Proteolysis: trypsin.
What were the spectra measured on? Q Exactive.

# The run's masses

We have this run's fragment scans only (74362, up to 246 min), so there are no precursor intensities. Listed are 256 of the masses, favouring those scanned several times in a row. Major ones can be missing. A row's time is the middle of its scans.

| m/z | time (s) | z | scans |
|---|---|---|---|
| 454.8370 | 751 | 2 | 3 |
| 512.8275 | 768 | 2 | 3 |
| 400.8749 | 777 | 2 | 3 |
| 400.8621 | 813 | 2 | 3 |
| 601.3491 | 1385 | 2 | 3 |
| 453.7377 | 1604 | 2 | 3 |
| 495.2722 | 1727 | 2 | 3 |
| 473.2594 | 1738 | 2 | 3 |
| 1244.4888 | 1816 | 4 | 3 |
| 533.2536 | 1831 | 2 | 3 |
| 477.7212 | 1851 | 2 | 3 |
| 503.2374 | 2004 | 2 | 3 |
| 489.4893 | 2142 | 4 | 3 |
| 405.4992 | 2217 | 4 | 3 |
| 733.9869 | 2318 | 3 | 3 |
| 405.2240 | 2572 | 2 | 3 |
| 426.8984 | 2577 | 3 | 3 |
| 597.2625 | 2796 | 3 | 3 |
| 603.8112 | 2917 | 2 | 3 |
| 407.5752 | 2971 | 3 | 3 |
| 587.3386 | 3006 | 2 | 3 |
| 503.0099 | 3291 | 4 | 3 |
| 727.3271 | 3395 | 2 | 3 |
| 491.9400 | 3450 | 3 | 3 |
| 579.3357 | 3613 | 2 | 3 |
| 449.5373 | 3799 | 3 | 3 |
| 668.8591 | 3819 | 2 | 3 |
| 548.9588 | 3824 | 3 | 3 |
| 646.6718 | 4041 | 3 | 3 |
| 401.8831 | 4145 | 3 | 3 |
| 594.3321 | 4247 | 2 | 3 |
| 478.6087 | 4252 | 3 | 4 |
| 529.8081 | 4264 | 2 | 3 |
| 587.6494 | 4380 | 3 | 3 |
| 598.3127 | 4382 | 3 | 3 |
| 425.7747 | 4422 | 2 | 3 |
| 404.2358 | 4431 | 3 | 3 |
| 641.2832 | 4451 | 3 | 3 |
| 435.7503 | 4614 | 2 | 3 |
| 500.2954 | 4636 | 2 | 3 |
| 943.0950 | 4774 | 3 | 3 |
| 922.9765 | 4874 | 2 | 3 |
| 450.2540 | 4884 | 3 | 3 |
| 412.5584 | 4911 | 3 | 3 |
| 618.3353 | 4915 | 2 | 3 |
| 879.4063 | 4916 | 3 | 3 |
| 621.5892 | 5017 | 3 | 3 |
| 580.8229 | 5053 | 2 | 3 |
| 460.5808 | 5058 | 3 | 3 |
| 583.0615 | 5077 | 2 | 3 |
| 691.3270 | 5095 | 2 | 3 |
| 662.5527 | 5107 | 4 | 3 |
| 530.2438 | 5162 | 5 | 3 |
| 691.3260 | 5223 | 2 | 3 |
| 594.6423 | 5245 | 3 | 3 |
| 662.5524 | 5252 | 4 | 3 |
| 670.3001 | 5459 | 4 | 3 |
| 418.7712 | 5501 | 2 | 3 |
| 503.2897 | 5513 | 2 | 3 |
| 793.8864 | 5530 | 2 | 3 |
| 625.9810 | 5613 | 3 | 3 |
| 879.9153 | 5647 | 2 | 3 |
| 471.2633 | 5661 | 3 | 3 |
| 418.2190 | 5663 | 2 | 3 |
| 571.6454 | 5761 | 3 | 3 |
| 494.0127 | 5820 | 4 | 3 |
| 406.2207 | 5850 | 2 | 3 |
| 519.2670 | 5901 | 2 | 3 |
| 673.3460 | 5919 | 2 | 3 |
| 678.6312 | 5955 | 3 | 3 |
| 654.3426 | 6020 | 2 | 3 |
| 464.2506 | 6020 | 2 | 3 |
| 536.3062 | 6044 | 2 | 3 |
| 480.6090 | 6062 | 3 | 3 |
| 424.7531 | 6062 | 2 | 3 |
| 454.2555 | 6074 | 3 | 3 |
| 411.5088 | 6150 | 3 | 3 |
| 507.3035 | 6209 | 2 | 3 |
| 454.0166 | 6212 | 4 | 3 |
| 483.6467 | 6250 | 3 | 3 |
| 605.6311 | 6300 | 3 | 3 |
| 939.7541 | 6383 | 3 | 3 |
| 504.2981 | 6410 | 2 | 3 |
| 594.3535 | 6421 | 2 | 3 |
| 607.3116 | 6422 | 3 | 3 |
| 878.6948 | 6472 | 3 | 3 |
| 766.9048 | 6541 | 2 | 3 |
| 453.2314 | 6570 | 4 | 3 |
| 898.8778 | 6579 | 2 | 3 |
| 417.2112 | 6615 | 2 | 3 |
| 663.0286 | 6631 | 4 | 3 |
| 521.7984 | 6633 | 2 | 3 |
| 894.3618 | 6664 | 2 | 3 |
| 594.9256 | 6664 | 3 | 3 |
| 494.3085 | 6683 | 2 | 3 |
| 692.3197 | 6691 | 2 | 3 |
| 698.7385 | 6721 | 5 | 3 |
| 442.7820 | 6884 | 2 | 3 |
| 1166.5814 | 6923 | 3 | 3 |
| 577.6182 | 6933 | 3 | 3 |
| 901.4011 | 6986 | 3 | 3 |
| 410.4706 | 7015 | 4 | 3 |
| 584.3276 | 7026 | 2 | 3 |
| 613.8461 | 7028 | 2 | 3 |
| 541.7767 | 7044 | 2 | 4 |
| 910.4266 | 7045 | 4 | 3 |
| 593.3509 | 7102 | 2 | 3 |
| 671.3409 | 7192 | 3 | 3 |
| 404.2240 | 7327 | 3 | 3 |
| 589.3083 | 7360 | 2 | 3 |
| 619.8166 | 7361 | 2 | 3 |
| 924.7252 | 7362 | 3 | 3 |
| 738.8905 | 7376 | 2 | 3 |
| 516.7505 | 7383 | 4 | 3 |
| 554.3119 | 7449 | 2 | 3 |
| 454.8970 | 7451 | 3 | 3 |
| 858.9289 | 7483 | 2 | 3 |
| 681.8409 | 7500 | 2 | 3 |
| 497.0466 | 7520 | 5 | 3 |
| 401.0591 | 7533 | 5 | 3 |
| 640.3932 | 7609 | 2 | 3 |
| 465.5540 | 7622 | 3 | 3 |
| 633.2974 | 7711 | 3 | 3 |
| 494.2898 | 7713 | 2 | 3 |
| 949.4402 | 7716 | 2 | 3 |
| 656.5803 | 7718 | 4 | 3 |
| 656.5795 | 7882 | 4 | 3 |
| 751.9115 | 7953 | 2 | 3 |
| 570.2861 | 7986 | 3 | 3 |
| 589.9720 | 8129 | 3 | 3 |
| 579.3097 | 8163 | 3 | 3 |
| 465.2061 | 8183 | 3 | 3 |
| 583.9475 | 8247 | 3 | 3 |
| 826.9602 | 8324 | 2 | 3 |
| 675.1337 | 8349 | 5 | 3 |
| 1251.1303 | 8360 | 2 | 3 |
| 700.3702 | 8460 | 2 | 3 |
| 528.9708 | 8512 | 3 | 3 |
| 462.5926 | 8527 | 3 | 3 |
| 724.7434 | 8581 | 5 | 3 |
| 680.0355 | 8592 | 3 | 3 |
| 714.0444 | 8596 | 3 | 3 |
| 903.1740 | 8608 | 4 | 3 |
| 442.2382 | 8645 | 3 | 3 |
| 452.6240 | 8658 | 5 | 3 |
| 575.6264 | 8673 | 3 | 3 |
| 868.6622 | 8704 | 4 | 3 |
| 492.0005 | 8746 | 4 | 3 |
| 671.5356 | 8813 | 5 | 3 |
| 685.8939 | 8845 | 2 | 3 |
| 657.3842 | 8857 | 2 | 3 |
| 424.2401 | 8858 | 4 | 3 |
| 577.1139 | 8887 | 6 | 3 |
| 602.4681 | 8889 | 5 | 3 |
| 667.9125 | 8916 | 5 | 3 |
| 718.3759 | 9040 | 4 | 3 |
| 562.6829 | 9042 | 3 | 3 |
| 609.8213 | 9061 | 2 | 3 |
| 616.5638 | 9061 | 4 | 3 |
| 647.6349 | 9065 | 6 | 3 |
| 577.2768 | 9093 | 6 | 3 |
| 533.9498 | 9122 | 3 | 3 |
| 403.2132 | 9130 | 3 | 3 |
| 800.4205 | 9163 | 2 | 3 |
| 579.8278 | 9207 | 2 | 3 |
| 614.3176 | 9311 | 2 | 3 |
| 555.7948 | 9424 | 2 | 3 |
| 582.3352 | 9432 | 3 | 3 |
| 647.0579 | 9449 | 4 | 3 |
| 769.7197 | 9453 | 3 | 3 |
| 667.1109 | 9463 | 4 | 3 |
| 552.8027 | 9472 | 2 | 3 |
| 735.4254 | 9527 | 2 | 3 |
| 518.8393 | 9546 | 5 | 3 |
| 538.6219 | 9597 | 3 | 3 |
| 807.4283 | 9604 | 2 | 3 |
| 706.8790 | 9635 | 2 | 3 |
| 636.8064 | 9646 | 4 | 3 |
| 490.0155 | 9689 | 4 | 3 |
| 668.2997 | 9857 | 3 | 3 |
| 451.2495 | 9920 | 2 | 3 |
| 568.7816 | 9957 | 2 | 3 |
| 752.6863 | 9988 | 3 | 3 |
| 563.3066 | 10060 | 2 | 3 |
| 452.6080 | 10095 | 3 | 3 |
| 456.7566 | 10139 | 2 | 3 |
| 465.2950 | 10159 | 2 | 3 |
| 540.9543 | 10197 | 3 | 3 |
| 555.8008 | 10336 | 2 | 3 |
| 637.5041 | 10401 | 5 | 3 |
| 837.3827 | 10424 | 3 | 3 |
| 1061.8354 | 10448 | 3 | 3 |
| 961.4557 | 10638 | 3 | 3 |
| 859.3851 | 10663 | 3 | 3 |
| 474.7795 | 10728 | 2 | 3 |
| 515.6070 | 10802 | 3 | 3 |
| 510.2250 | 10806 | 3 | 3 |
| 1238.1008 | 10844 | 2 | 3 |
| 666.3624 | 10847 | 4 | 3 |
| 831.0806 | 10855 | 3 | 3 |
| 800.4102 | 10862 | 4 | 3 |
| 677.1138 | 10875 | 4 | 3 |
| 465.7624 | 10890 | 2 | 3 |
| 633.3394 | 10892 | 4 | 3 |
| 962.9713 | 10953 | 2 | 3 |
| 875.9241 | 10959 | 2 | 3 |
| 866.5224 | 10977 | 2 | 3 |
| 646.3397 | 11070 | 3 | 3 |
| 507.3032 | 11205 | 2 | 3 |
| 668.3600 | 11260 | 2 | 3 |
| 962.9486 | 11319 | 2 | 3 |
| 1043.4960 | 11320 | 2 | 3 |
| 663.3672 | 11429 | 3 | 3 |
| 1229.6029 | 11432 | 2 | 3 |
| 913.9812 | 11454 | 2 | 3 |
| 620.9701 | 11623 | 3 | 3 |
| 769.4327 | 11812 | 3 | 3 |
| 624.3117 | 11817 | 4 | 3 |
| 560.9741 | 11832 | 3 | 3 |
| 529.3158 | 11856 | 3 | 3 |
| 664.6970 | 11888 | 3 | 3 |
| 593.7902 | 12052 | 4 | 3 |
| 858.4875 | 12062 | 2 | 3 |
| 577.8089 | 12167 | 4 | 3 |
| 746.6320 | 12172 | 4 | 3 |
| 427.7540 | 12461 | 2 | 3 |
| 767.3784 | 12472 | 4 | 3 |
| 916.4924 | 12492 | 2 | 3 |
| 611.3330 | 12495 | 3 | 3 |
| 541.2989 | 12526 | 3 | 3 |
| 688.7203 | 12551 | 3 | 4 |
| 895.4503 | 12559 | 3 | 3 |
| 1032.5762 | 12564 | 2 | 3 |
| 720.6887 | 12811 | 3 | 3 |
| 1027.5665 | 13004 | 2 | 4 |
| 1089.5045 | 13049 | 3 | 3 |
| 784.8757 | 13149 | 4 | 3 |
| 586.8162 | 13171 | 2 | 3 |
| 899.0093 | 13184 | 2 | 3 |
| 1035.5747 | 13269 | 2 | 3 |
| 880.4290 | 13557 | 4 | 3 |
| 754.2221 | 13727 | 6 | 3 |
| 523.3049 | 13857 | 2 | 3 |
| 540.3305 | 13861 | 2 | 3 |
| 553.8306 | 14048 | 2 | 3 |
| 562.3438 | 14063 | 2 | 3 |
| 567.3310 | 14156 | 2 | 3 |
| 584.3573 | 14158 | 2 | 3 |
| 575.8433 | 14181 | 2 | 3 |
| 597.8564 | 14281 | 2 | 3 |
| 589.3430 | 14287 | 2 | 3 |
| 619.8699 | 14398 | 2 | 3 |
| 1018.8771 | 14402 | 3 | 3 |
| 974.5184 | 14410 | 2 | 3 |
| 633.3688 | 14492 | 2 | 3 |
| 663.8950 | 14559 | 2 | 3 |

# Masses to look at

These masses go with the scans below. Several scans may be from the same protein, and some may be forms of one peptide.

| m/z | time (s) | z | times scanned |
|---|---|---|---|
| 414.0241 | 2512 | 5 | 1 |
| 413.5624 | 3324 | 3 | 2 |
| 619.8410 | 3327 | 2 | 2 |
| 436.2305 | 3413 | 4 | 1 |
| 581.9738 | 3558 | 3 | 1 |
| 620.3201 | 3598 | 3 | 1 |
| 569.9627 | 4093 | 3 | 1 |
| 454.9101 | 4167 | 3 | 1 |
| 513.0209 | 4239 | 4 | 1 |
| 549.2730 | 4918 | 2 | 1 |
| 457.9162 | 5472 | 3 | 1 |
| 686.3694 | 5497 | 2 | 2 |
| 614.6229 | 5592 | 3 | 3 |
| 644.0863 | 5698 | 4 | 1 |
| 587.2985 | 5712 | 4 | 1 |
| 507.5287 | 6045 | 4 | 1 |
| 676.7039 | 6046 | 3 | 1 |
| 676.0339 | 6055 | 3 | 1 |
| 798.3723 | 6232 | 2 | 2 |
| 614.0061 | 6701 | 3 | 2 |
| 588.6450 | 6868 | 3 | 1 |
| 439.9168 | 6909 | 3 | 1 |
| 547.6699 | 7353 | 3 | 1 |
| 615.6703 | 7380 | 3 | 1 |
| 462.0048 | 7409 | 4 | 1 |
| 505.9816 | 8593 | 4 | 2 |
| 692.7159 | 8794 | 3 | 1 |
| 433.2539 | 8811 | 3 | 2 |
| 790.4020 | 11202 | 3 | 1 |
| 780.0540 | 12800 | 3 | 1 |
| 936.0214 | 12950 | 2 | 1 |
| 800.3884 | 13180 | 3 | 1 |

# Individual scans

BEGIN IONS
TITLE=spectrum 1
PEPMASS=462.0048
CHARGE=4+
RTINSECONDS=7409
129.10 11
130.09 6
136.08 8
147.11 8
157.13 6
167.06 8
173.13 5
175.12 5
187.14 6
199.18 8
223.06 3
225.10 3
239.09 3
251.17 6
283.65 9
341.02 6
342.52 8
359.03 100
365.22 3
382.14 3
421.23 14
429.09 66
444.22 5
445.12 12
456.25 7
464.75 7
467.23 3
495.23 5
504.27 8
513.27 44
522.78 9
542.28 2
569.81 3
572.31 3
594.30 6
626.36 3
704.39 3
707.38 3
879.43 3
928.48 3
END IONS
Top hit: LSM(ox)FVLLPSHSKDNLK
How sure: almost certain
Lower-ranked matches: none
Fragment annotation:
y1-H2O: 129.10
y1-NH3: 130.09
y1: 147.11
a2: 173.13
y9+++: 342.52
internal-SM(ox)F: 382.14
y7++: 421.23
y8++: 464.75
a4: 467.23
b4: 495.23
y9-H2O++: 504.27
y9++: 513.27
y10++: 569.81
b5: 594.30
y11++: 626.36
y6: 704.39
b6: 707.38
y8: 928.48

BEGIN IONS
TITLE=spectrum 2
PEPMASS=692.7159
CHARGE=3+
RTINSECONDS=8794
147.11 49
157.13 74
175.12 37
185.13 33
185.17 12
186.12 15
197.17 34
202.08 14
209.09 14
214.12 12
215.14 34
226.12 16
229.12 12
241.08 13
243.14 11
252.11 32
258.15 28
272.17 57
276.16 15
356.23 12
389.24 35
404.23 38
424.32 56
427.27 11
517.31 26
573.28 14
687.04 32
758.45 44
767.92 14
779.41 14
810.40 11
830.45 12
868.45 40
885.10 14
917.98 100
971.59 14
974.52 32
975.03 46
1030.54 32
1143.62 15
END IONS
Top hit: KIVSDYQRDPAITSILEK
How sure: highly likely
Lower-ranked matches: none
Fragment annotation:
y1: 147.11
y2-H2O: 258.15
y2: 276.16
y3: 389.24
p-NH3+++: 687.04
b14-NH3++: 779.41
y15++: 868.45
y16++: 917.98
y9: 971.59
y17++: 974.52
y17++ iso1: 975.03

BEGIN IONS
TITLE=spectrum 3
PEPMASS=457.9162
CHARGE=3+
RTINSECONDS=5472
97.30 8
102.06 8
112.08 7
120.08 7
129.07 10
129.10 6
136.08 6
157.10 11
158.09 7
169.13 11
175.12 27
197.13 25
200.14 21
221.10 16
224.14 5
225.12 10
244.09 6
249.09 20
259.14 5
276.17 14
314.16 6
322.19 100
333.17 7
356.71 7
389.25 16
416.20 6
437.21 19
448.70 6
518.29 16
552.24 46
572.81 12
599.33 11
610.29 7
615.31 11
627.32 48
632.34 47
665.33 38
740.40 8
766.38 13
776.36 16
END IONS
Top hit: NIRNEINELTR
How sure: almost certain
Lower-ranked matches: none
Fragment annotation:
E immonium: 102.06
y1-NH3: 158.09
y1: 175.12
a2: 200.14
y2-NH3: 259.14
y2: 276.17
b5++: 314.16
y3: 389.25
y4: 518.29
y9++: 572.81
a5: 599.33
b5-NH3: 610.29
y5-NH3: 615.31
b5: 627.32
y5: 632.34
b6: 740.40

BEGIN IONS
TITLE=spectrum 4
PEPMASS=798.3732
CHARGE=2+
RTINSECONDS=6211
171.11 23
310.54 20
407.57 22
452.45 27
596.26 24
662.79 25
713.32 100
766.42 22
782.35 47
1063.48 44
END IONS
Top hit: GLTGGFGSHSVC(cam)GGFR
How sure: highly likely
Lower-ranked matches: none
Fragment annotation:
b2: 171.11
y5: 596.26
y13++: 662.79
y14++: 713.32
y7: 782.35
y10: 1063.48

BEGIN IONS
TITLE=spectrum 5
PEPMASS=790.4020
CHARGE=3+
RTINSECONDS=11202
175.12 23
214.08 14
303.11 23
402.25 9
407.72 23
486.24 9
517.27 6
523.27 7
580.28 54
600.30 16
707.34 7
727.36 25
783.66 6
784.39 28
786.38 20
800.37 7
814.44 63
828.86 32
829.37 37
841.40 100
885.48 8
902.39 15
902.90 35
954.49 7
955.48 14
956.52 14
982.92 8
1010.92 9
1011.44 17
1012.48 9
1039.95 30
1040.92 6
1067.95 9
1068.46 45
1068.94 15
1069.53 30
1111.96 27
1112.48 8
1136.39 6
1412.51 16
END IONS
Top hit: C(pam)QLGDRLNVEVDAAPTVDLNR
How sure: about even
Lower-ranked matches: none
Fragment annotation:
y1: 175.12
b2: 303.11
y3: 402.25
y7++: 407.72
b8++: 486.24
y4: 517.27
b10++: 600.30
b12++: 707.34
y7: 814.44
y8: 885.48
y9: 956.52

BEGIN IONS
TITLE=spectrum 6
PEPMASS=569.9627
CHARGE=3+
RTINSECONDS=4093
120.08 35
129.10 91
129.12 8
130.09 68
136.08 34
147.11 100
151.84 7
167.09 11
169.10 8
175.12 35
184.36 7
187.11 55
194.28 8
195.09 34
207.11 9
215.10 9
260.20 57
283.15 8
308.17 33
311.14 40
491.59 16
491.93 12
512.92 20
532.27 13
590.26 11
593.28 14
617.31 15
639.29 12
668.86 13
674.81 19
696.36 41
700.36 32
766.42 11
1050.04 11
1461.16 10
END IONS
Top hit: IGHSFENRPM(ox)YVLK via the M+1 peak
How sure: highly likely
Lower-ranked matches: none
Fragment annotation:
F immonium: 120.08
y1-H2O: 129.10
y1-NH3: 130.09
Y immonium: 136.08
y1: 147.11
internal-GH-CO: 167.09
internal-GH: 195.09
y2: 260.20
b3: 308.17
y12+++: 512.92
b10++: 593.28
b11++: 674.81
y11++: 700.36
y6: 766.42

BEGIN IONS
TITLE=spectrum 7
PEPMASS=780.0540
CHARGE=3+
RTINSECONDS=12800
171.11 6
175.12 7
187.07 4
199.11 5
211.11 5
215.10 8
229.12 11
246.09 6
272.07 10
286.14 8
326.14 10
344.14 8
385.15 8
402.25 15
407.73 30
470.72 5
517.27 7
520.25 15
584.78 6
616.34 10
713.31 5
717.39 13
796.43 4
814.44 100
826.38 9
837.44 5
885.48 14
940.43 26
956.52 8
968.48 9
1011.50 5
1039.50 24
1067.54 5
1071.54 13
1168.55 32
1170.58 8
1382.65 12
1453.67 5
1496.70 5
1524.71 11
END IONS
Top hit: C(cam)Q(-nh3)LGDRLNVEVDAAPTVDLNR
How sure: more likely than not
Lower-ranked matches: none
Fragment annotation:
internal-LG: 171.11
y1: 175.12
internal-DA: 187.07
internal-PT: 199.11
internal-VE-H2O: 211.11
internal-VD: 215.10
internal-VE: 229.12
b2: 272.07
internal-LGD: 286.14
internal-EVD-H2O: 326.14
internal-EVD: 344.14
b3: 385.15
y3: 402.25
y7++: 407.73
b8++: 470.72
y4: 517.27
b9++: 520.25
b10++: 584.78
y5: 616.34
b6: 713.31
y6: 717.39
y7-H2O: 796.43
y7: 814.44
b7: 826.38
y8: 885.48
b8: 940.43
y9: 956.52
a9: 1011.50
b9: 1039.50
y10: 1071.54
b10: 1168.55
b12: 1382.65
b13: 1453.67
b14: 1524.71

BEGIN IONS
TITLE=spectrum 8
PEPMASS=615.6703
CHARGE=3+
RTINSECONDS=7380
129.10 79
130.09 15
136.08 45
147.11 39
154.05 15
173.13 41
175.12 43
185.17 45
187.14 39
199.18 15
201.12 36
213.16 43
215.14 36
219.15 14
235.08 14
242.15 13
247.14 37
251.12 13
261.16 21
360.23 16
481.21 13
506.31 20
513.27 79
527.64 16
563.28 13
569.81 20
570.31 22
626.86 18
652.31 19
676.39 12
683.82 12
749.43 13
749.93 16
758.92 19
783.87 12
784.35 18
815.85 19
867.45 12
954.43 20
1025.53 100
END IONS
The same neutral mass as scan 1, in a different charge state and at about the same time. Shared peaks include scan 1's y1, y9++ and y10++.
Top hit: LSM(ox)FVLLPSHSKDNLK
How sure: highly likely
Lower-ranked matches: none
Fragment annotation:
y1-H2O: 129.10
y1-NH3: 130.09
y1: 147.11
a2: 173.13
b2: 201.12
internal-FVL: 360.23
internal-SM(ox)FV: 481.21
y9++: 513.27
y10++: 569.81
y10++ iso1: 570.31
y9: 1025.53

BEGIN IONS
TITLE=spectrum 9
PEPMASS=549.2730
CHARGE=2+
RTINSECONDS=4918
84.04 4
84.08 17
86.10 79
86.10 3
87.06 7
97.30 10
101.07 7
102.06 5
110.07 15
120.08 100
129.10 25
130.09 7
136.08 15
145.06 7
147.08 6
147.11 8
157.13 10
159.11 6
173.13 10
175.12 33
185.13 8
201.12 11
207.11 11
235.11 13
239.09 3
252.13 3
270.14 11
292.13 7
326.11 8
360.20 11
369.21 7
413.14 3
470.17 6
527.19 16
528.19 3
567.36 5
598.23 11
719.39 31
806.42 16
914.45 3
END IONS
Top hit: SGFSPVRYGQ
How sure: about even
Lower-ranked matches: none
Fragment annotation:
Q-NH3 immonium: 84.04
Q immonium: 101.07
F immonium: 120.08
Y immonium: 136.08
b2: 145.06
y1: 147.08
b3: 292.13
y6++: 360.20
y6: 719.39
y7: 806.42

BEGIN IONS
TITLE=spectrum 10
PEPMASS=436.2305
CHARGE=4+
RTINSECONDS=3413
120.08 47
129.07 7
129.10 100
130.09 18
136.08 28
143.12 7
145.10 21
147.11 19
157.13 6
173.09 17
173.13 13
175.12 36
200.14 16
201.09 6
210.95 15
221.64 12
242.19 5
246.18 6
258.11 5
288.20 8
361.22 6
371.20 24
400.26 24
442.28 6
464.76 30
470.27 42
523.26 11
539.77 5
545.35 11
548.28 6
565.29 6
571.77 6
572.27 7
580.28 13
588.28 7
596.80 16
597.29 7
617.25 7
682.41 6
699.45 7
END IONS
Top hit: VRDVINSM(ox)EHAIVSR
How sure: almost certain
Lower-ranked matches: none
Fragment annotation:
b2-NH3++: 120.08
y1: 175.12
y3: 361.22
b3: 371.20
a4: 442.28
b4: 470.27
y9++: 523.26
y5: 545.35
y14+++: 548.28
y10-NH3++: 571.77
y10-NH3++ iso1: 572.27
y10++: 580.28
y6: 682.41

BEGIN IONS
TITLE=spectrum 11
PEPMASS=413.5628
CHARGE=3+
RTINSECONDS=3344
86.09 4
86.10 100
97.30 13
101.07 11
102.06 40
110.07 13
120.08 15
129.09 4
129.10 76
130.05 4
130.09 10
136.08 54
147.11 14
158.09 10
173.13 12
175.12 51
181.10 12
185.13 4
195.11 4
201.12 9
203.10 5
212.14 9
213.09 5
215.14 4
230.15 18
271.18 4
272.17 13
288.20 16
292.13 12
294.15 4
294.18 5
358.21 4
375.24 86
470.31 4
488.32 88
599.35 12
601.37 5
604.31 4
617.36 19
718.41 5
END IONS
Top hit: TKYQTELSLR
How sure: almost certain
Lower-ranked matches: none
Fragment annotation:
L/I immonium: 86.10
Q immonium: 101.07
E immonium: 102.06
Y immonium: 136.08
y1-NH3: 158.09
internal-LS-CO: 173.13
y1: 175.12
internal-LS: 201.12
b2-H2O: 212.14
b2: 230.15
y2-NH3: 271.18
y2: 288.20
internal-YQ: 292.13
y3-NH3: 358.21
y3: 375.24
y4-H2O: 470.31
y4: 488.32
y5-H2O: 599.35
b5-H2O: 604.31
y5: 617.36
y6: 718.41

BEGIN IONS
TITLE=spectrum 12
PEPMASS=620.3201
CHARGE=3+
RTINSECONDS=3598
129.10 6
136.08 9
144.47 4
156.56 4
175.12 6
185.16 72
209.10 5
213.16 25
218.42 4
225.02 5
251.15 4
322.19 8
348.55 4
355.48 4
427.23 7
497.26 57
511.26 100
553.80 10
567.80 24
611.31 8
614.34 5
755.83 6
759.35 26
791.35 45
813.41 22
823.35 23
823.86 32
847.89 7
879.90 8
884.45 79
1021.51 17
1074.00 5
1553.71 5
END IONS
Top hit: YIKLNEEMITETAFR via the M+1 peak
How sure: about even
Lower-ranked matches: none
Fragment annotation:
Y immonium: 136.08
y1: 175.12
y2: 322.19
b8++: 511.26
b9++: 567.80
b8: 1021.51

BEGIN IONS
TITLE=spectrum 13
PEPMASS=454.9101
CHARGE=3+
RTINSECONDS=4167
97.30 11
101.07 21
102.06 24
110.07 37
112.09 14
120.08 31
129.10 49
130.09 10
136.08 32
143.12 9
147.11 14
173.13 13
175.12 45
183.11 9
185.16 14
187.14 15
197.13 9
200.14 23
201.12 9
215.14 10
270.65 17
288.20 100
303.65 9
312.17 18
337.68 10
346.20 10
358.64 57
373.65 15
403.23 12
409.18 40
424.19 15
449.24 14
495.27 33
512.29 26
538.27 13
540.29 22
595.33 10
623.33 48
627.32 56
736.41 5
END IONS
Top hit: (pyro)-QRLNQISHDIR
How sure: highly likely
Lower-ranked matches: none
Fragment annotation:
Q immonium: 101.07
H immonium: 110.07
R-NH3 immonium: 112.09
internal-IS-CO: 173.13
y1: 175.12
internal-IS-H2O: 183.11
internal-IS: 201.12
y4++: 270.65
y2: 288.20
b5-NH3++: 303.65
b5++: 312.17
y3: 403.23
p-NH3+++: 449.24
b4: 495.27
internal-RLNQ: 512.29
b9++: 538.27
y4: 540.29
a5: 595.33
b5: 623.33
y5: 627.32
b6: 736.41

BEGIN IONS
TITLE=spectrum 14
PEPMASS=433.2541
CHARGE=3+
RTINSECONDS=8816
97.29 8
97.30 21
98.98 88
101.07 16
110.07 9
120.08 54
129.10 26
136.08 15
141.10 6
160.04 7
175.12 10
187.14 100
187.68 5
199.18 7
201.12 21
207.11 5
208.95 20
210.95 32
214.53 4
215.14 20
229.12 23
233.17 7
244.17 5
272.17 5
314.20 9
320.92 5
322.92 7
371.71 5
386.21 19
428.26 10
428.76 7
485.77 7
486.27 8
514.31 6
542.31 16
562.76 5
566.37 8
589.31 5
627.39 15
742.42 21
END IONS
Top hit: KEGIKWQRPR
How sure: highly likely
Lower-ranked matches: none
Fragment annotation:
Q immonium: 101.07
y1: 175.12
y2: 272.17
b6++: 371.71
b6: 742.42

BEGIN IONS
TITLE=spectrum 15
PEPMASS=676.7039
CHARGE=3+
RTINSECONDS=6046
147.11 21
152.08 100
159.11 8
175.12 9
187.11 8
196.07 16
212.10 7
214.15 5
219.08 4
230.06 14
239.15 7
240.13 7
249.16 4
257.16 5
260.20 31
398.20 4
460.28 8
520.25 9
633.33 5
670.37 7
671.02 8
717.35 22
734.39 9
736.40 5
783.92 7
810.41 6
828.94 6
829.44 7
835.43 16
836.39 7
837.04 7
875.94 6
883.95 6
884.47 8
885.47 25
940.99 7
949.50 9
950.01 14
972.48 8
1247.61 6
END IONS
Top hit: KQLEQLQGERGALDAELK via the M+2 peak
How sure: highly likely
Lower-ranked matches: none
Fragment annotation:
y1: 147.11
b2-H2O: 239.15
b2-NH3: 240.13
b2: 257.16
y2: 260.20
y4: 460.28
p-NH3+++: 670.37
b14++: 783.92
y15++: 828.94
y15++ iso1: 829.44
b16++: 883.95
y16++: 885.47
y17-NH3++: 940.99
y17++: 949.50
y17++ iso1: 950.01

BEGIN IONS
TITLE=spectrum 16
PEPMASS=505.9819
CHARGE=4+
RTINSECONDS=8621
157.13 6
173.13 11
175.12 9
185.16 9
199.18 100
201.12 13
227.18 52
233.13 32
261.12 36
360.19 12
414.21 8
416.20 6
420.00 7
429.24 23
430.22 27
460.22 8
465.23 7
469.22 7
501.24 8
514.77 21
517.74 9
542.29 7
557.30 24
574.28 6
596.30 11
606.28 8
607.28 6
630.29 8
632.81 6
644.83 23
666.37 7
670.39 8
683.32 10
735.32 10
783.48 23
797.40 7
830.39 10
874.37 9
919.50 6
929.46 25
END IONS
Top hit: AREGSEEDLDALEHM(ox)FR
How sure: almost certain
Lower-ranked matches: none
Fragment annotation:
y1: 175.12
b4: 414.21
y6-NH3++: 416.20
y7++: 460.22
y3: 469.22
b5: 501.24
y8++: 517.74
y4-CH4SO: 542.29
y9++: 574.28
y4: 606.28
b6: 630.29
y5: 735.32
y6-H2O: 830.39
b8: 874.37

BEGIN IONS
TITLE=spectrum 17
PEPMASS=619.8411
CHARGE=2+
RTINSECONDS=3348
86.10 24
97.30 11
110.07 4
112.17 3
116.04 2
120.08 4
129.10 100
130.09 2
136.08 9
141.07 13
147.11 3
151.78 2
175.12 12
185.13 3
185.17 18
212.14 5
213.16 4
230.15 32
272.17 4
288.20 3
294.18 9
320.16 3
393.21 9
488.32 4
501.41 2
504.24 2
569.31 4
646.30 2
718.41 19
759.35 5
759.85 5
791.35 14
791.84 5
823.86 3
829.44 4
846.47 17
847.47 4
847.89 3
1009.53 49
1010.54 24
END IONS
The same neutral mass as scan 11, in a different charge state and at about the same time. Recurring here: that scan's b2, y1, y2, y4 and y6.
Top hit: TKYQTELSLR
How sure: almost certain
Lower-ranked matches: none
Fragment annotation:
L/I immonium: 86.10
Y immonium: 136.08
y1: 175.12
b2-H2O: 212.14
b2: 230.15
y2: 288.20
b3: 393.21
y4: 488.32
b4-NH3: 504.24
y9++: 569.31
y6: 718.41
y7-NH3: 829.44
y7: 846.47
y8: 1009.53

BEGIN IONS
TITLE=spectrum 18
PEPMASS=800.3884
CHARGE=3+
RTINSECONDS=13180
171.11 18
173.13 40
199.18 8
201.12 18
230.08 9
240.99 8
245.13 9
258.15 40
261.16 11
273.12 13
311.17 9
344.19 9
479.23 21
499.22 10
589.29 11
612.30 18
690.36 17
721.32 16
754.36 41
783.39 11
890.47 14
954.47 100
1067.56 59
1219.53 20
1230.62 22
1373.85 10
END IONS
Top hit: AVTGYNDPETGNIISLFQAM(ox)NK
How sure: highly likely
Lower-ranked matches: none
Fragment annotation:
b2: 171.11
internal-VT-CO: 173.13
internal-VT: 201.12
internal-ND: 230.08
internal-VTG: 258.15
y2: 261.16
internal-TGN: 273.12
b4-H2O: 311.17
y3-CH4SO: 344.19
y4: 479.23
internal-PETGN: 499.22
internal-PETGNI: 612.30
y6-CH4SO: 690.36
b7: 721.32
y6: 754.36
y8: 954.47
y9: 1067.56
b12: 1219.53

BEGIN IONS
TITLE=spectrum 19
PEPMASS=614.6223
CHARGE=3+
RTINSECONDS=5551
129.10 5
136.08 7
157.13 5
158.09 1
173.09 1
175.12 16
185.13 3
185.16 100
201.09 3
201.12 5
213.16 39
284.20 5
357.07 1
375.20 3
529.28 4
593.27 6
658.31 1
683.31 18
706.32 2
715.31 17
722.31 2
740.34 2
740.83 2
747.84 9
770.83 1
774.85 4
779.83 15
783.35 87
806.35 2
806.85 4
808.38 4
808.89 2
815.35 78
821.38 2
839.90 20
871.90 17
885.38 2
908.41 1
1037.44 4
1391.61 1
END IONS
Top hit: VLAEMREQYEAM(ox)AER
How sure: almost certain
Lower-ranked matches: none
Fragment annotation:
Y immonium: 136.08
internal-LA-CO: 157.13
y1-NH3: 158.09
internal-AE-CO: 173.09
y1: 175.12
internal-LA: 185.13
a2: 185.16
internal-AE: 201.09
b2: 213.16
b3: 284.20
y5-CH4SO: 529.28
y5: 593.27
y6-CH4SO: 658.31
y11-CH4SO++: 683.31
y11++: 715.31
y6: 722.31
y12-H2O++: 770.83
y12++: 779.83
y13-CH4SO++: 783.35
y13-H2O++: 806.35
y13++: 815.35
y7-CH4SO: 821.38
y14-CH4SO++: 839.90
y14++: 871.90
y7: 885.38

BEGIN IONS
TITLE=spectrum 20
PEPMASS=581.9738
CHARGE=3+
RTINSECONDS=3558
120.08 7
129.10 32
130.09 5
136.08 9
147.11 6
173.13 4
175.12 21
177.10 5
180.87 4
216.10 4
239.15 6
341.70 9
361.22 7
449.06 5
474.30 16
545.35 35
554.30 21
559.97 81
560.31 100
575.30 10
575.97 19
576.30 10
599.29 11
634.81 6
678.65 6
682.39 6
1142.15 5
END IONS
Top hit: VRDVINSM(ox)EHAIVSR via the M+2 peak
How sure: highly likely
Lower-ranked matches: none
Fragment annotation:
b2-NH3++: 120.08
y1: 175.12
b3-H2O++: 177.10
b2-NH3: 239.15
y6++: 341.70
y3: 361.22
y4: 474.30
y5: 545.35
p-CH4SO+++: 559.97
p-CH4SO+++ iso1: 560.31
p-H2O+++: 575.30
b10++: 599.29
b11++: 634.81
y6: 682.39

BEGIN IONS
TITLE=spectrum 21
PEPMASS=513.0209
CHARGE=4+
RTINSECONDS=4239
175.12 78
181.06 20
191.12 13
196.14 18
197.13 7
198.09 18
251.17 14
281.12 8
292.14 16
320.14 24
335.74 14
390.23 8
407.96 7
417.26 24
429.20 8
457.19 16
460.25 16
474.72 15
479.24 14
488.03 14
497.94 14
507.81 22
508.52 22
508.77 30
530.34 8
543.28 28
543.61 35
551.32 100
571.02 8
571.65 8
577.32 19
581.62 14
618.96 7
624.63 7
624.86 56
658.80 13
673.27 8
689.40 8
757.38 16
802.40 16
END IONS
Top hit: (pyro)-QAHHTDKFSSQELILRR
How sure: almost certain
Lower-ranked matches: none
Fragment annotation:
y1: 175.12
a3: 292.14
b3: 320.14
y5++: 335.74
a4: 429.20
b4: 457.19
b8++: 474.72
y8++: 507.81
p-H2O++++: 508.52
p-NH3++++: 508.77
y9++: 551.32
y14+++: 577.32
y10++: 624.86
b6: 673.27

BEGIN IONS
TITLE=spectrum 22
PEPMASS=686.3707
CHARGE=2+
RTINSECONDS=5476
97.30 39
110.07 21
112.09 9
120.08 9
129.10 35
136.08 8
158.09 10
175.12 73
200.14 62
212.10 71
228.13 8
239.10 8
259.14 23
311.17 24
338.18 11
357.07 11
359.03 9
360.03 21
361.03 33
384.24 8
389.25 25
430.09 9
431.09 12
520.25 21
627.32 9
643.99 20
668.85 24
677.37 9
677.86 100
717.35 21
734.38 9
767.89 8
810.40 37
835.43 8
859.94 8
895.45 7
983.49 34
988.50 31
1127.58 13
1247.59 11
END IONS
Same neutral mass as scan 3, in a different charge state and at about the same time. The peaks in common include that scan's b5, y1 and y3.
Top hit: NIRNEINELTR
How sure: almost certain
Lower-ranked matches: none
Fragment annotation:
R-NH3 immonium: 112.09
y1-NH3: 158.09
y1: 175.12
a2: 200.14
b2: 228.13
y2-NH3: 259.14
b3: 384.24
y3: 389.25
b5: 627.32
p-H2O++: 677.37
p-NH3++: 677.86
b8: 983.49
y8: 988.50
y9-NH3: 1127.58

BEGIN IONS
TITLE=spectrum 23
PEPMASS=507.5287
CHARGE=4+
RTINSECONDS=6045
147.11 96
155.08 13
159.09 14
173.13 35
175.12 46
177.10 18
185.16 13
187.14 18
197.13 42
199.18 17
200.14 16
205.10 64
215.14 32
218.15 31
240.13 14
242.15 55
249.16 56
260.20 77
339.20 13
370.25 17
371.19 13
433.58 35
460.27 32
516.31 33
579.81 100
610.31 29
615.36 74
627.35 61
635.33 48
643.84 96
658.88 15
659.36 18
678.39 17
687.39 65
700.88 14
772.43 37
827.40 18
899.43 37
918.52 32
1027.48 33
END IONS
Top hit: KQLEQLQGERGALDAELK via the M+1 peak
How sure: highly likely
Lower-ranked matches: none
Fragment annotation:
y1: 147.11
b2-NH3: 240.13
internal-GAL: 242.15
y2: 260.20
b3: 370.25
internal-QLE: 371.19
y11++: 579.81
b5-NH3: 610.31
b5: 627.35
y12-NH3++: 635.33
y12++: 643.84

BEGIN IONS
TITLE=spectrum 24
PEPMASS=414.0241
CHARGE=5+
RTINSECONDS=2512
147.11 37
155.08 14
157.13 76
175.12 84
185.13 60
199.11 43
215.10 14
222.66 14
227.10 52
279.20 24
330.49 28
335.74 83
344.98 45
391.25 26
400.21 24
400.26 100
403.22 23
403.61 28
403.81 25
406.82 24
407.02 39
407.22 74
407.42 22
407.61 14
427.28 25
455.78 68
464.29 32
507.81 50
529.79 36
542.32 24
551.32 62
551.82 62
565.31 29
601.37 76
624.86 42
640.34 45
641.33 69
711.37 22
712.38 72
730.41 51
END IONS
Relative to scan 21, this peptide measures about 17.03 Da heavier. Shared peaks include that scan's y1, y5++, y8++, y9++ and y10++.
Top hit: QAHHTDKFSSQELILRR
How sure: almost certain
Lower-ranked matches: none
Fragment annotation:
y1: 175.12
y3++: 222.66
y4++: 279.20
y5++: 335.74
y6-H2O++: 391.25
y6++: 400.26
y3-NH3: 427.28
y7-NH3++: 455.78
y7++: 464.29
y8++: 507.81
y9++: 551.32
y9++ iso1: 551.82
y10++: 624.86

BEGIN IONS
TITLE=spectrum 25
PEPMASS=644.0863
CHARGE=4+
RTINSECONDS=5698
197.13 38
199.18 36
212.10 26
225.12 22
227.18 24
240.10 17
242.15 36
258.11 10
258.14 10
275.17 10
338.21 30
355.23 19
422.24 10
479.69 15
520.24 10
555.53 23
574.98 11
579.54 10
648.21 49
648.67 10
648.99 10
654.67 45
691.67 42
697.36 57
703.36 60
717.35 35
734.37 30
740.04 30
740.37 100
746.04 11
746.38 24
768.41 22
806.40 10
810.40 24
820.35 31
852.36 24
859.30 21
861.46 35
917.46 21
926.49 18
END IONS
Top hit: (pyro)-QLLQEQESVKQAHLRNEHFQK
How sure: highly likely
Lower-ranked matches: none
Fragment annotation:
a2: 197.13
b2: 225.12
y2-NH3: 258.14
y2: 275.17
b3: 338.21
internal-LLQ: 355.23
y3: 422.24
y17+++: 703.36
y18+++: 746.04
y18+++ iso1: 746.38
y12++: 768.41
y14++: 861.46

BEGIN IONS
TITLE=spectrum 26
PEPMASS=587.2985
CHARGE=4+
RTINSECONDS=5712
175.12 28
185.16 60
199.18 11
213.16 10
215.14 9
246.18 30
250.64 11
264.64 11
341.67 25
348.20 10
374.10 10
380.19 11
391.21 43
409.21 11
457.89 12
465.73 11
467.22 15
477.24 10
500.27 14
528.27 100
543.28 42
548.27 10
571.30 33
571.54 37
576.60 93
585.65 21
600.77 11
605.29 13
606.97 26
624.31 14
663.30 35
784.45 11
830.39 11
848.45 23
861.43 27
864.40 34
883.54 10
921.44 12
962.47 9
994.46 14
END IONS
Top hit: SFRHPGYSTQTHVNDLM(ox)LVK
How sure: highly likely
Lower-ranked matches: none
Fragment annotation:
internal-LV-CO: 185.16
internal-LV: 213.16
y2: 246.18
b4++: 264.64
b6++: 341.67
b3: 391.21
b12+++: 467.22
b4: 528.27
p-CH4SO++++: 571.30
p-CH4SO++++ iso1: 571.54
b15+++: 576.60
y16+++: 606.97
b17+++: 663.30
y7: 848.45
y15++: 861.43
b15++: 864.40
b17++: 994.46

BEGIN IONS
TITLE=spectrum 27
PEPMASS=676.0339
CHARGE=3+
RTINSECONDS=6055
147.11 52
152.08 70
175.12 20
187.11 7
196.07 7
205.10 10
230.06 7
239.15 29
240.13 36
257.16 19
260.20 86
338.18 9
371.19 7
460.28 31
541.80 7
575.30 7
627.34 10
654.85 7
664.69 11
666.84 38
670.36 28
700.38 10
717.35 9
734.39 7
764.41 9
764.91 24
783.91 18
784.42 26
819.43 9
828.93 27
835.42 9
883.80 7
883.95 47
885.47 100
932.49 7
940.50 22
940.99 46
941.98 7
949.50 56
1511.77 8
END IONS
Top hit: KQLEQLQGERGALDAELK
How sure: almost certain
Lower-ranked matches: none
Fragment annotation:
y1: 147.11
b2-H2O: 239.15
b2-NH3: 240.13
b2: 257.16
y2: 260.20
internal-QLE: 371.19
y4: 460.28
y5: 575.30
b5: 627.34
p-NH3+++: 670.36
y13++: 700.38
y14++: 764.41
b14++: 783.91
b15++: 819.43
y15++: 828.93
b16++: 883.95
y16++: 885.47
b17++: 940.50
y17-NH3++: 940.99
y17++: 949.50

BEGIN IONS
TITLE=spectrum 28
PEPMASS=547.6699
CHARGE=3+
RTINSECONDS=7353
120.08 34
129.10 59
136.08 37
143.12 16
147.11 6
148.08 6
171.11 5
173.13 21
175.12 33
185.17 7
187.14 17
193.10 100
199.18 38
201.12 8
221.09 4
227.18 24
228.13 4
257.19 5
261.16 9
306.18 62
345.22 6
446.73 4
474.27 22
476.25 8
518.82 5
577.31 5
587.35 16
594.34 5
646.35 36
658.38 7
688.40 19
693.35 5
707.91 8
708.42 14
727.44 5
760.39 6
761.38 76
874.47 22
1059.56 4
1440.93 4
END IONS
Top hit: ILVKKEELTLEGIR
How sure: almost certain
Lower-ranked matches: none
Fragment annotation:
y1: 175.12
a2: 199.18
b2: 227.18
y3: 345.22
y4: 474.27
b9-H2O++: 518.82
y5: 587.35
y10++: 594.34
y11++: 658.38
y6: 688.40
y12++: 707.91
y12++ iso1: 708.42
y9: 1059.56

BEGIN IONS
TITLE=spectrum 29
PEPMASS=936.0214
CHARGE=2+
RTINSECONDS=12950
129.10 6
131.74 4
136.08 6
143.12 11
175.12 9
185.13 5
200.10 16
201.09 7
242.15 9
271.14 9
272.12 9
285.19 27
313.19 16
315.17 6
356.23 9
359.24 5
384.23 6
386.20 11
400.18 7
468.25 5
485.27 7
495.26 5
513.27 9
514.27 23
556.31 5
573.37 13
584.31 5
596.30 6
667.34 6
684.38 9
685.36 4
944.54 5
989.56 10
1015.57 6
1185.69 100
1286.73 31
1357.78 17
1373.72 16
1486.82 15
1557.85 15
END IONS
Top hit: AQLAAEALKQANRVSGSR via the M+1 peak
How sure: more likely than not
Lower-ranked matches: none
Fragment annotation:
y1: 175.12
b2: 200.10
internal-AAE: 272.12
a3: 285.19
b3: 313.19
a4: 356.23
b4: 384.23
a6: 556.31
b6: 584.31
y12: 1286.73
y14: 1486.82
y15: 1557.85

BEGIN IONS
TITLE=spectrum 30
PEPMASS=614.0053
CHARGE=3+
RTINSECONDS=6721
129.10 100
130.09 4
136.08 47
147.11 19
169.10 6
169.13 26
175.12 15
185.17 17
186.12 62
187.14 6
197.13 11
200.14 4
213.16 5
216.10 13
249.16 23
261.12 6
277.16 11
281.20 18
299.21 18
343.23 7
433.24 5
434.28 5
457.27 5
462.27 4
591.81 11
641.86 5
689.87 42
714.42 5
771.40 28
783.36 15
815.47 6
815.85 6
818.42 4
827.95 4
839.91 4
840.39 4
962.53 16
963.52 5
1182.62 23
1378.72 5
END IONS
Top hit: GKIYPVGYFTKENPVK
How sure: almost certain
Lower-ranked matches: none
Fragment annotation:
y1-H2O: 129.10
y1-NH3: 130.09
Y immonium: 136.08
y1: 147.11
b2-NH3: 169.10
internal-PV-CO: 169.13
b2: 186.12
internal-PV: 197.13
internal-IY-CO: 249.16
internal-YP: 261.12
internal-IY: 277.16
b3-H2O: 281.20
b3: 299.21
y3: 343.23
a4: 434.28
y4: 457.27
b4: 462.27
y10++: 591.81
y12++: 689.87
y6: 714.42
y13++: 771.40
y7: 815.47
y14++: 827.95
y8: 962.53
y10: 1182.62
y12: 1378.72

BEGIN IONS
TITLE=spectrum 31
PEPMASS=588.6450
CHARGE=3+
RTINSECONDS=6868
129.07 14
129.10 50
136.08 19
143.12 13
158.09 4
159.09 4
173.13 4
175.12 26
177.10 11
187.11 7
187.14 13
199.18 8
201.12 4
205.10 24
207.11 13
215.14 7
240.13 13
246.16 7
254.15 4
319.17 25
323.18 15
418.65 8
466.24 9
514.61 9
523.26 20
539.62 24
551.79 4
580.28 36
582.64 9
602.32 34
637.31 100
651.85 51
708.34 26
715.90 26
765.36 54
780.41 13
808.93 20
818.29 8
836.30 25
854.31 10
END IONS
Top hit: FGEKVTQLTDRWQR
How sure: almost certain
Lower-ranked matches: none
Fragment annotation:
y1-NH3: 158.09
W immonium: 159.09
y1: 175.12
a2: 177.10
b2: 205.10
y4++: 323.18
y13+++: 539.62
y8++: 551.79
p-H2O+++: 582.64
y9++: 602.32
y10++: 651.85
y11++: 715.90
y12++: 780.41
y13++: 808.93
Likely also present: FSSC(cam)GGGGGSFGAGGGFGSR [z=3] - y3 319.17, y4 466.24, y5 523.26, y6 580.28, y7 637.31, y8 708.34, y9 765.36, b10 854.31

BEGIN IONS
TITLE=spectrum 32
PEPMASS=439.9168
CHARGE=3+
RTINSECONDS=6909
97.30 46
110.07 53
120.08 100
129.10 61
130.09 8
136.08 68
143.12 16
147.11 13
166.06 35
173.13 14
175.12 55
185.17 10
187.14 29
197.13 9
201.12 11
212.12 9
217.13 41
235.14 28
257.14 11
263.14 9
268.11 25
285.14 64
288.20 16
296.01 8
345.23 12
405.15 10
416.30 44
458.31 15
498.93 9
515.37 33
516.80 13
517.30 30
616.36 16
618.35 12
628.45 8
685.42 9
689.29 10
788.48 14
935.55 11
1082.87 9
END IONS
Top hit: FHPFC(cam)LVLRK via the M+1 peak
How sure: almost certain
Lower-ranked matches: none
Fragment annotation:
H immonium: 110.07
F immonium: 120.08
y1-H2O: 129.10
y1-NH3: 130.09
y1: 147.11
a2: 257.14
b2: 285.14
y3: 416.30
y4: 515.37
y8++: 516.80
y8++ iso1: 517.30
y5: 628.45
b5: 689.29
y6: 788.48
y7: 935.55

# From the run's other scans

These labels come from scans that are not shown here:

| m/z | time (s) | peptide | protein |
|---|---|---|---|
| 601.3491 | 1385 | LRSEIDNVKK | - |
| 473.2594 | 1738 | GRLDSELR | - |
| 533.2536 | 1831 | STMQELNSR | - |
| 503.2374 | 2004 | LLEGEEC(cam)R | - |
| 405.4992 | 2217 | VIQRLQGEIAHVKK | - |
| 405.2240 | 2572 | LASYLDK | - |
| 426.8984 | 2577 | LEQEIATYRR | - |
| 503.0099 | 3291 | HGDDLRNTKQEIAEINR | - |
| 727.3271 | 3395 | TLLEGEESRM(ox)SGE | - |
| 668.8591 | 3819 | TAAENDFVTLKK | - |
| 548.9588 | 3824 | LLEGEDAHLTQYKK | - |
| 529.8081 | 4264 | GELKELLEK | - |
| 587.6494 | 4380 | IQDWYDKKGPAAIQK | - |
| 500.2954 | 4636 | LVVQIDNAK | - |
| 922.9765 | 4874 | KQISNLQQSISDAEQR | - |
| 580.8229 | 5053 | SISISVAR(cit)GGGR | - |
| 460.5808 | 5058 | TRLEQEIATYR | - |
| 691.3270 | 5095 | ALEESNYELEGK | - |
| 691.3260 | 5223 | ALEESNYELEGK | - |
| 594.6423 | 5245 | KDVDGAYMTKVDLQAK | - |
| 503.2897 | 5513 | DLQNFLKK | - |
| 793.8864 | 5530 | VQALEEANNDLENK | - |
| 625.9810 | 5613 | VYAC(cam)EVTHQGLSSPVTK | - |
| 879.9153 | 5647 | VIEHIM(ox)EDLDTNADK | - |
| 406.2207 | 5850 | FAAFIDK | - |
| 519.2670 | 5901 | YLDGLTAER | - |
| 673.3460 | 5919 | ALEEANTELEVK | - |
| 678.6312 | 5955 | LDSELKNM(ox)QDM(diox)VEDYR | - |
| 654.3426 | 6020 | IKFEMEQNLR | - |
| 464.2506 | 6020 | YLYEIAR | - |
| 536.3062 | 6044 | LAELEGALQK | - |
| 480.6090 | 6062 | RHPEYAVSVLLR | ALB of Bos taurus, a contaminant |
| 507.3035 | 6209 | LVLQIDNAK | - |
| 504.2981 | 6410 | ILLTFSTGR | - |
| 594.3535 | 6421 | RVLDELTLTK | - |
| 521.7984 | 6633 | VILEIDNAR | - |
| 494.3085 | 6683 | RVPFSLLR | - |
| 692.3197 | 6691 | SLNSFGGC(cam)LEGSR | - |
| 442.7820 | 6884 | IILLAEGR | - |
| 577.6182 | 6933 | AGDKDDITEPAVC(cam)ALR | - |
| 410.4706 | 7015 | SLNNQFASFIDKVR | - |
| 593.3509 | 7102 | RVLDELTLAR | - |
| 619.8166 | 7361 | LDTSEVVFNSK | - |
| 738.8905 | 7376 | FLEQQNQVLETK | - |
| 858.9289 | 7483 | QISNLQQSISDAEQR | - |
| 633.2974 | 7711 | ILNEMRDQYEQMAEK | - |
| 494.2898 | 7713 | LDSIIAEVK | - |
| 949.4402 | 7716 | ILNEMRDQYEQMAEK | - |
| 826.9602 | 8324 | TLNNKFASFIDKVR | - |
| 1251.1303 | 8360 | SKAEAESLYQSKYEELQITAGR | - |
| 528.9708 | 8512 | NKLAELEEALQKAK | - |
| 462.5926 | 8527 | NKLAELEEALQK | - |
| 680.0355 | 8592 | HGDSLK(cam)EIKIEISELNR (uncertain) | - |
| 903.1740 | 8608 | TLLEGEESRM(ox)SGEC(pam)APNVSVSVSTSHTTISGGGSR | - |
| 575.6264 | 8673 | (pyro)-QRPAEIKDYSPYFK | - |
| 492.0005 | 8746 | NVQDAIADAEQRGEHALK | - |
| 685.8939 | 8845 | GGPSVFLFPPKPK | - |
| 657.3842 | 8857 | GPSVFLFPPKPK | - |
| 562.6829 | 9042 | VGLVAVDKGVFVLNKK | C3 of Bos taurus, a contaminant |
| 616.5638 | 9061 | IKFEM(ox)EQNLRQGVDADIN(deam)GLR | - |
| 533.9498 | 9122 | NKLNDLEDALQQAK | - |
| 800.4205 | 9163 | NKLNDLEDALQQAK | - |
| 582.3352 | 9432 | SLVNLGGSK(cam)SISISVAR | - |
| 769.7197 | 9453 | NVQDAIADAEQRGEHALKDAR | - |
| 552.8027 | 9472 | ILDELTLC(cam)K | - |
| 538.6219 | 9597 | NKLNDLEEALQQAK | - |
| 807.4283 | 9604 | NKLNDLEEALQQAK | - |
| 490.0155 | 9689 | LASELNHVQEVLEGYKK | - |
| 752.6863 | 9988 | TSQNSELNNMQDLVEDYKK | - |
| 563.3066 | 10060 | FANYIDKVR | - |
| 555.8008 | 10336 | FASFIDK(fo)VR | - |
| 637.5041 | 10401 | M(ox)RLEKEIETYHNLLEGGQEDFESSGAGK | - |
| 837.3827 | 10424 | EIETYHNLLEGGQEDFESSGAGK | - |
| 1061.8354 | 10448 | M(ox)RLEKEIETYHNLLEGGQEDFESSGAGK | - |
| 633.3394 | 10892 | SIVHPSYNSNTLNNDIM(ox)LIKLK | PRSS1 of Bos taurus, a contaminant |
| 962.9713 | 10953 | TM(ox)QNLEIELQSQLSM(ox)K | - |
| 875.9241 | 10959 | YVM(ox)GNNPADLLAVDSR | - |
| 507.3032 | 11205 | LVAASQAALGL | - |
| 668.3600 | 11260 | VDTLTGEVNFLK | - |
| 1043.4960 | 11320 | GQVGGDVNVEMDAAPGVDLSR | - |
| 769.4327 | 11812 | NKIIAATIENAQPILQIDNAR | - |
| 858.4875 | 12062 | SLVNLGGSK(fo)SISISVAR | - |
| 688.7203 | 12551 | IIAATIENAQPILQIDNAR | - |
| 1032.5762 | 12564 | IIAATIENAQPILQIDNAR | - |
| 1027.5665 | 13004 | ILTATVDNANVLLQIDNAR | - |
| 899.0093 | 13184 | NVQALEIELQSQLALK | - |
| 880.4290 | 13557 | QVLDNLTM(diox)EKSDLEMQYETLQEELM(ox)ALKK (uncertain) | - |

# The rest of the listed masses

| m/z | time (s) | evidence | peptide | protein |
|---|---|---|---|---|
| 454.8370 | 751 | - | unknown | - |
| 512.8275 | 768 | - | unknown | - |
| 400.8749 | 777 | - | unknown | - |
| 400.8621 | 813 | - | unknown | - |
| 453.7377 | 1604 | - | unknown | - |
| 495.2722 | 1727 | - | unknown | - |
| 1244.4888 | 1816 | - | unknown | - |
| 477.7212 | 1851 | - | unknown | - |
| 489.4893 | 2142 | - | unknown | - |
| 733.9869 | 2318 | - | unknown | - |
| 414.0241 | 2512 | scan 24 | QAHHTDKFSSQELILRR | - |
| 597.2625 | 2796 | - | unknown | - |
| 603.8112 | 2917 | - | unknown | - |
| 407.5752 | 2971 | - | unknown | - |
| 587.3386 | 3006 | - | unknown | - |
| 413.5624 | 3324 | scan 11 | TKYQTELSLR | - |
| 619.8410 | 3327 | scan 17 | TKYQTELSLR | - |
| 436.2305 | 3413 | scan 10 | VRDVINSM(ox)EHAIVSR | - |
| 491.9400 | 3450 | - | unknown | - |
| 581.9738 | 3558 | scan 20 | VRDVINSM(ox)EHAIVSR via the M+2 peak | - |
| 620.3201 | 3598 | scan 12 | YIKLNEEMITETAFR via the M+1 peak (uncertain) | - |
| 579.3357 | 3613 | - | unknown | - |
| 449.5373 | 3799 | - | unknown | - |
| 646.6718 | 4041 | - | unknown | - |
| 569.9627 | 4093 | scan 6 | IGHSFENRPM(ox)YVLK via the M+1 peak | - |
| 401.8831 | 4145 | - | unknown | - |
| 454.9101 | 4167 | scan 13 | (pyro)-QRLNQISHDIR | - |
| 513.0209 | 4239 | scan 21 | (pyro)-QAHHTDKFSSQELILRR | - |
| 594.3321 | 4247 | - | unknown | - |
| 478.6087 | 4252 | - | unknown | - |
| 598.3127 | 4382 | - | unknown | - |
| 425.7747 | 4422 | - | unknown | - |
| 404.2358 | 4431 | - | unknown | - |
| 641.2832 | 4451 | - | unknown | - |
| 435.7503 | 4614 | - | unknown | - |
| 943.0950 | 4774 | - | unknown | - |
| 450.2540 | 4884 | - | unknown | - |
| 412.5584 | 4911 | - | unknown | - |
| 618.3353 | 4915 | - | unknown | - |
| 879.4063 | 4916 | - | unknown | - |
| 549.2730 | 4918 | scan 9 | SGFSPVRYGQ (uncertain) | - |
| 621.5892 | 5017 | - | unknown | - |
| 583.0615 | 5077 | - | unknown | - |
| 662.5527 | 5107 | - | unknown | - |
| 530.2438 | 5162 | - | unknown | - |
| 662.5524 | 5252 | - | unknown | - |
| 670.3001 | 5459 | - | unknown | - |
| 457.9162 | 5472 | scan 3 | NIRNEINELTR | - |
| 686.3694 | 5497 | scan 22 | NIRNEINELTR | - |
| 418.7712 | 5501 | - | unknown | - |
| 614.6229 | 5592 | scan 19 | VLAEMREQYEAM(ox)AER | - |
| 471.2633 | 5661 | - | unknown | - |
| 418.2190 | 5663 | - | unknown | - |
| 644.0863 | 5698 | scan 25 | (pyro)-QLLQEQESVKQAHLRNEHFQK | - |
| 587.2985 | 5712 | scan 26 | SFRHPGYSTQTHVNDLM(ox)LVK | - |
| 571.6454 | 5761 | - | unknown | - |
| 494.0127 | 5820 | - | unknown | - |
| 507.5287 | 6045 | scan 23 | KQLEQLQGERGALDAELK via the M+1 peak | - |
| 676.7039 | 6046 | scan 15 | KQLEQLQGERGALDAELK via the M+2 peak | - |
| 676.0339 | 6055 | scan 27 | KQLEQLQGERGALDAELK | - |
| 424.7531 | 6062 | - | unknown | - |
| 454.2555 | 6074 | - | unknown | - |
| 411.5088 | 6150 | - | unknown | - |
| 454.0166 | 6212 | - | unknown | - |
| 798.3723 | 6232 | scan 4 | GLTGGFGSHSVC(cam)GGFR | - |
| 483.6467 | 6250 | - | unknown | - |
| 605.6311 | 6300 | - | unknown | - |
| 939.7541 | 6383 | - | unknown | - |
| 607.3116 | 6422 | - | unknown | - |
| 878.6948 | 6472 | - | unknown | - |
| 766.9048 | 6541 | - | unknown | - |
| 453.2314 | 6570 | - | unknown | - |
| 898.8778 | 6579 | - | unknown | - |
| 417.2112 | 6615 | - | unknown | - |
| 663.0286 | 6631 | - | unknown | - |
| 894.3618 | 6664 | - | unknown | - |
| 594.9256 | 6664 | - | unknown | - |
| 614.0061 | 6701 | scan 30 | GKIYPVGYFTKENPVK | - |
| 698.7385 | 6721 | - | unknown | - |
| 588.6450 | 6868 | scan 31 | FGEKVTQLTDRWQR | - |
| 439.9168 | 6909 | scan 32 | FHPFC(cam)LVLRK via the M+1 peak | - |
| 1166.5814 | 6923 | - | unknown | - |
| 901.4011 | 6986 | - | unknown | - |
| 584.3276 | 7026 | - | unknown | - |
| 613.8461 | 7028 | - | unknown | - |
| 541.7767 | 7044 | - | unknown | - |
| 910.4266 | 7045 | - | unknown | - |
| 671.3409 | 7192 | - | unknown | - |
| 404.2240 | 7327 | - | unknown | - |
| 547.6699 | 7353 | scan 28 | ILVKKEELTLEGIR | - |
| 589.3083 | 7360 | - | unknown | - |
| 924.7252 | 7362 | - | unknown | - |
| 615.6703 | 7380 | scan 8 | LSM(ox)FVLLPSHSKDNLK | - |
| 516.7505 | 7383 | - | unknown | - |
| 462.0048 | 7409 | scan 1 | LSM(ox)FVLLPSHSKDNLK | - |
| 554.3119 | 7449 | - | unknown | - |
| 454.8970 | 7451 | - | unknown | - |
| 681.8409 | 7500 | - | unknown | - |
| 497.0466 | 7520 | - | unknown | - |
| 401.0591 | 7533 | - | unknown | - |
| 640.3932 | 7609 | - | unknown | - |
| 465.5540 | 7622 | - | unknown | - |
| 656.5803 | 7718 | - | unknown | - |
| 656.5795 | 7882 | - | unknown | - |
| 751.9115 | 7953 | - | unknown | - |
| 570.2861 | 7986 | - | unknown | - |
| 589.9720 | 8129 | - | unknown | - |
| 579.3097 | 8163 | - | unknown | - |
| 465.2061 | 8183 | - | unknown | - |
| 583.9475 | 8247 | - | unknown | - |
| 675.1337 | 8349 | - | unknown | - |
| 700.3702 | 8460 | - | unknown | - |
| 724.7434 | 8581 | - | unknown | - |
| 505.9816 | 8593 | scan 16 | AREGSEEDLDALEHM(ox)FR | - |
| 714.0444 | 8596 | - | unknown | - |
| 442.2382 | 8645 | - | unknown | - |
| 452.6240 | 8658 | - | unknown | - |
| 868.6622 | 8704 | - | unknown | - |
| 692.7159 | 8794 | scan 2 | KIVSDYQRDPAITSILEK | - |
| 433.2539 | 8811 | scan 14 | KEGIKWQRPR | - |
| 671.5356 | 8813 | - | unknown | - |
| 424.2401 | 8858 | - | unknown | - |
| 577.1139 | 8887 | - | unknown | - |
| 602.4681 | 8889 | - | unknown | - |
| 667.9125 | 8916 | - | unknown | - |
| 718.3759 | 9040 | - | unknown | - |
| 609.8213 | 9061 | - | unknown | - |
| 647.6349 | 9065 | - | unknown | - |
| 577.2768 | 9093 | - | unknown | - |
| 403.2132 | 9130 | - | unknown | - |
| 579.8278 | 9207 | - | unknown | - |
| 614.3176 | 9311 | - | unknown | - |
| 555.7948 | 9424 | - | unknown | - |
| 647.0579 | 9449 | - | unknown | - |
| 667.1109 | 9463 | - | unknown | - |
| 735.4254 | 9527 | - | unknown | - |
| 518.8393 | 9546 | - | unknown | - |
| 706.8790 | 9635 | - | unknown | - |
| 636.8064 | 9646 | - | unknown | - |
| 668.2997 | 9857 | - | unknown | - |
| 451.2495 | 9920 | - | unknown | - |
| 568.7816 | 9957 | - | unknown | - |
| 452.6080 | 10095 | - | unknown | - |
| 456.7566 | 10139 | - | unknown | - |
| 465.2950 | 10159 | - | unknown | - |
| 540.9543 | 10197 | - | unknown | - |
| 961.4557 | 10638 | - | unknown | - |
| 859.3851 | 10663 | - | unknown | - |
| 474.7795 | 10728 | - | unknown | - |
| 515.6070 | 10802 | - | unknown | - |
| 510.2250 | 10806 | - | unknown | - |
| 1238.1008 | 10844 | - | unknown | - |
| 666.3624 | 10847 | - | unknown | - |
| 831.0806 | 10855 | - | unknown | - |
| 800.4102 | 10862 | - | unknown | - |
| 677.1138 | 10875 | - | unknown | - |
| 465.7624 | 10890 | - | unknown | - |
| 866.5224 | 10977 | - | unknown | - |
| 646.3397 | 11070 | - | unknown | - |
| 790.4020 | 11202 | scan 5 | C(pam)QLGDRLNVEVDAAPTVDLNR (only a guess) | - |
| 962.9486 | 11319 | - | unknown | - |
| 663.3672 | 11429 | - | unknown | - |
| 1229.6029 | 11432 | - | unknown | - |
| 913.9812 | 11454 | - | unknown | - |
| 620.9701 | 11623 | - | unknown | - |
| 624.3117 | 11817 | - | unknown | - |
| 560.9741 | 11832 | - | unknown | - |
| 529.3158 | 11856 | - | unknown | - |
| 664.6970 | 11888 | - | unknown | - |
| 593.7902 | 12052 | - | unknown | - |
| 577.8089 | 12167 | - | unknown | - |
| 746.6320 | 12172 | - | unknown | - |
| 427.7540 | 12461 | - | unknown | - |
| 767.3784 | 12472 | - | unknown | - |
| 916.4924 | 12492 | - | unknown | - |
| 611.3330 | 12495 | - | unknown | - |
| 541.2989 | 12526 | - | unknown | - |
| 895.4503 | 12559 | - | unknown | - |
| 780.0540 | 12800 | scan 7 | C(cam)Q(-nh3)LGDRLNVEVDAAPTVDLNR (uncertain) | - |
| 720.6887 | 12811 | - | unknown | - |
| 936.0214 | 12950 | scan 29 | AQLAAEALKQANRVSGSR via the M+1 peak (uncertain) | - |
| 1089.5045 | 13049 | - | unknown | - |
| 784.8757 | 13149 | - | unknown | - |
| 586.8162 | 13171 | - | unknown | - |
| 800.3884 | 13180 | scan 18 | AVTGYNDPETGNIISLFQAM(ox)NK | - |
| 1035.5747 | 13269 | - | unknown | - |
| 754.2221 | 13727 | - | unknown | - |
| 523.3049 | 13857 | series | probably an ethoxylated polymer, one of a series 44.026 Da apart in neutral mass | - |
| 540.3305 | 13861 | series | probably an ethoxylated polymer, one of a series 44.026 Da apart in neutral mass | - |
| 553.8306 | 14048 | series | probably an ethoxylated polymer, one of a series 44.026 Da apart in neutral mass | - |
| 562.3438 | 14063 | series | probably an ethoxylated polymer, one of a series 44.026 Da apart in neutral mass | - |
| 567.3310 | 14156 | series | probably an ethoxylated polymer, one of a series 44.026 Da apart in neutral mass | - |
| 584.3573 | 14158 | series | probably an ethoxylated polymer, one of a series 44.026 Da apart in neutral mass | - |
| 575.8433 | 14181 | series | probably an ethoxylated polymer, one of a series 44.026 Da apart in neutral mass | - |
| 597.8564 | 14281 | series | probably an ethoxylated polymer, one of a series 44.026 Da apart in neutral mass | - |
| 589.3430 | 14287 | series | probably an ethoxylated polymer, one of a series 44.026 Da apart in neutral mass | - |
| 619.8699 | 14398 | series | probably an ethoxylated polymer, one of a series 44.026 Da apart in neutral mass | - |
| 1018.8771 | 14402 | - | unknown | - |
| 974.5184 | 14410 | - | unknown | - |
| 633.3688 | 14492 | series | probably an ethoxylated polymer, one of a series 44.026 Da apart in neutral mass | - |
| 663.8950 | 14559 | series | probably an ethoxylated polymer, one of a series 44.026 Da apart in neutral mass | - |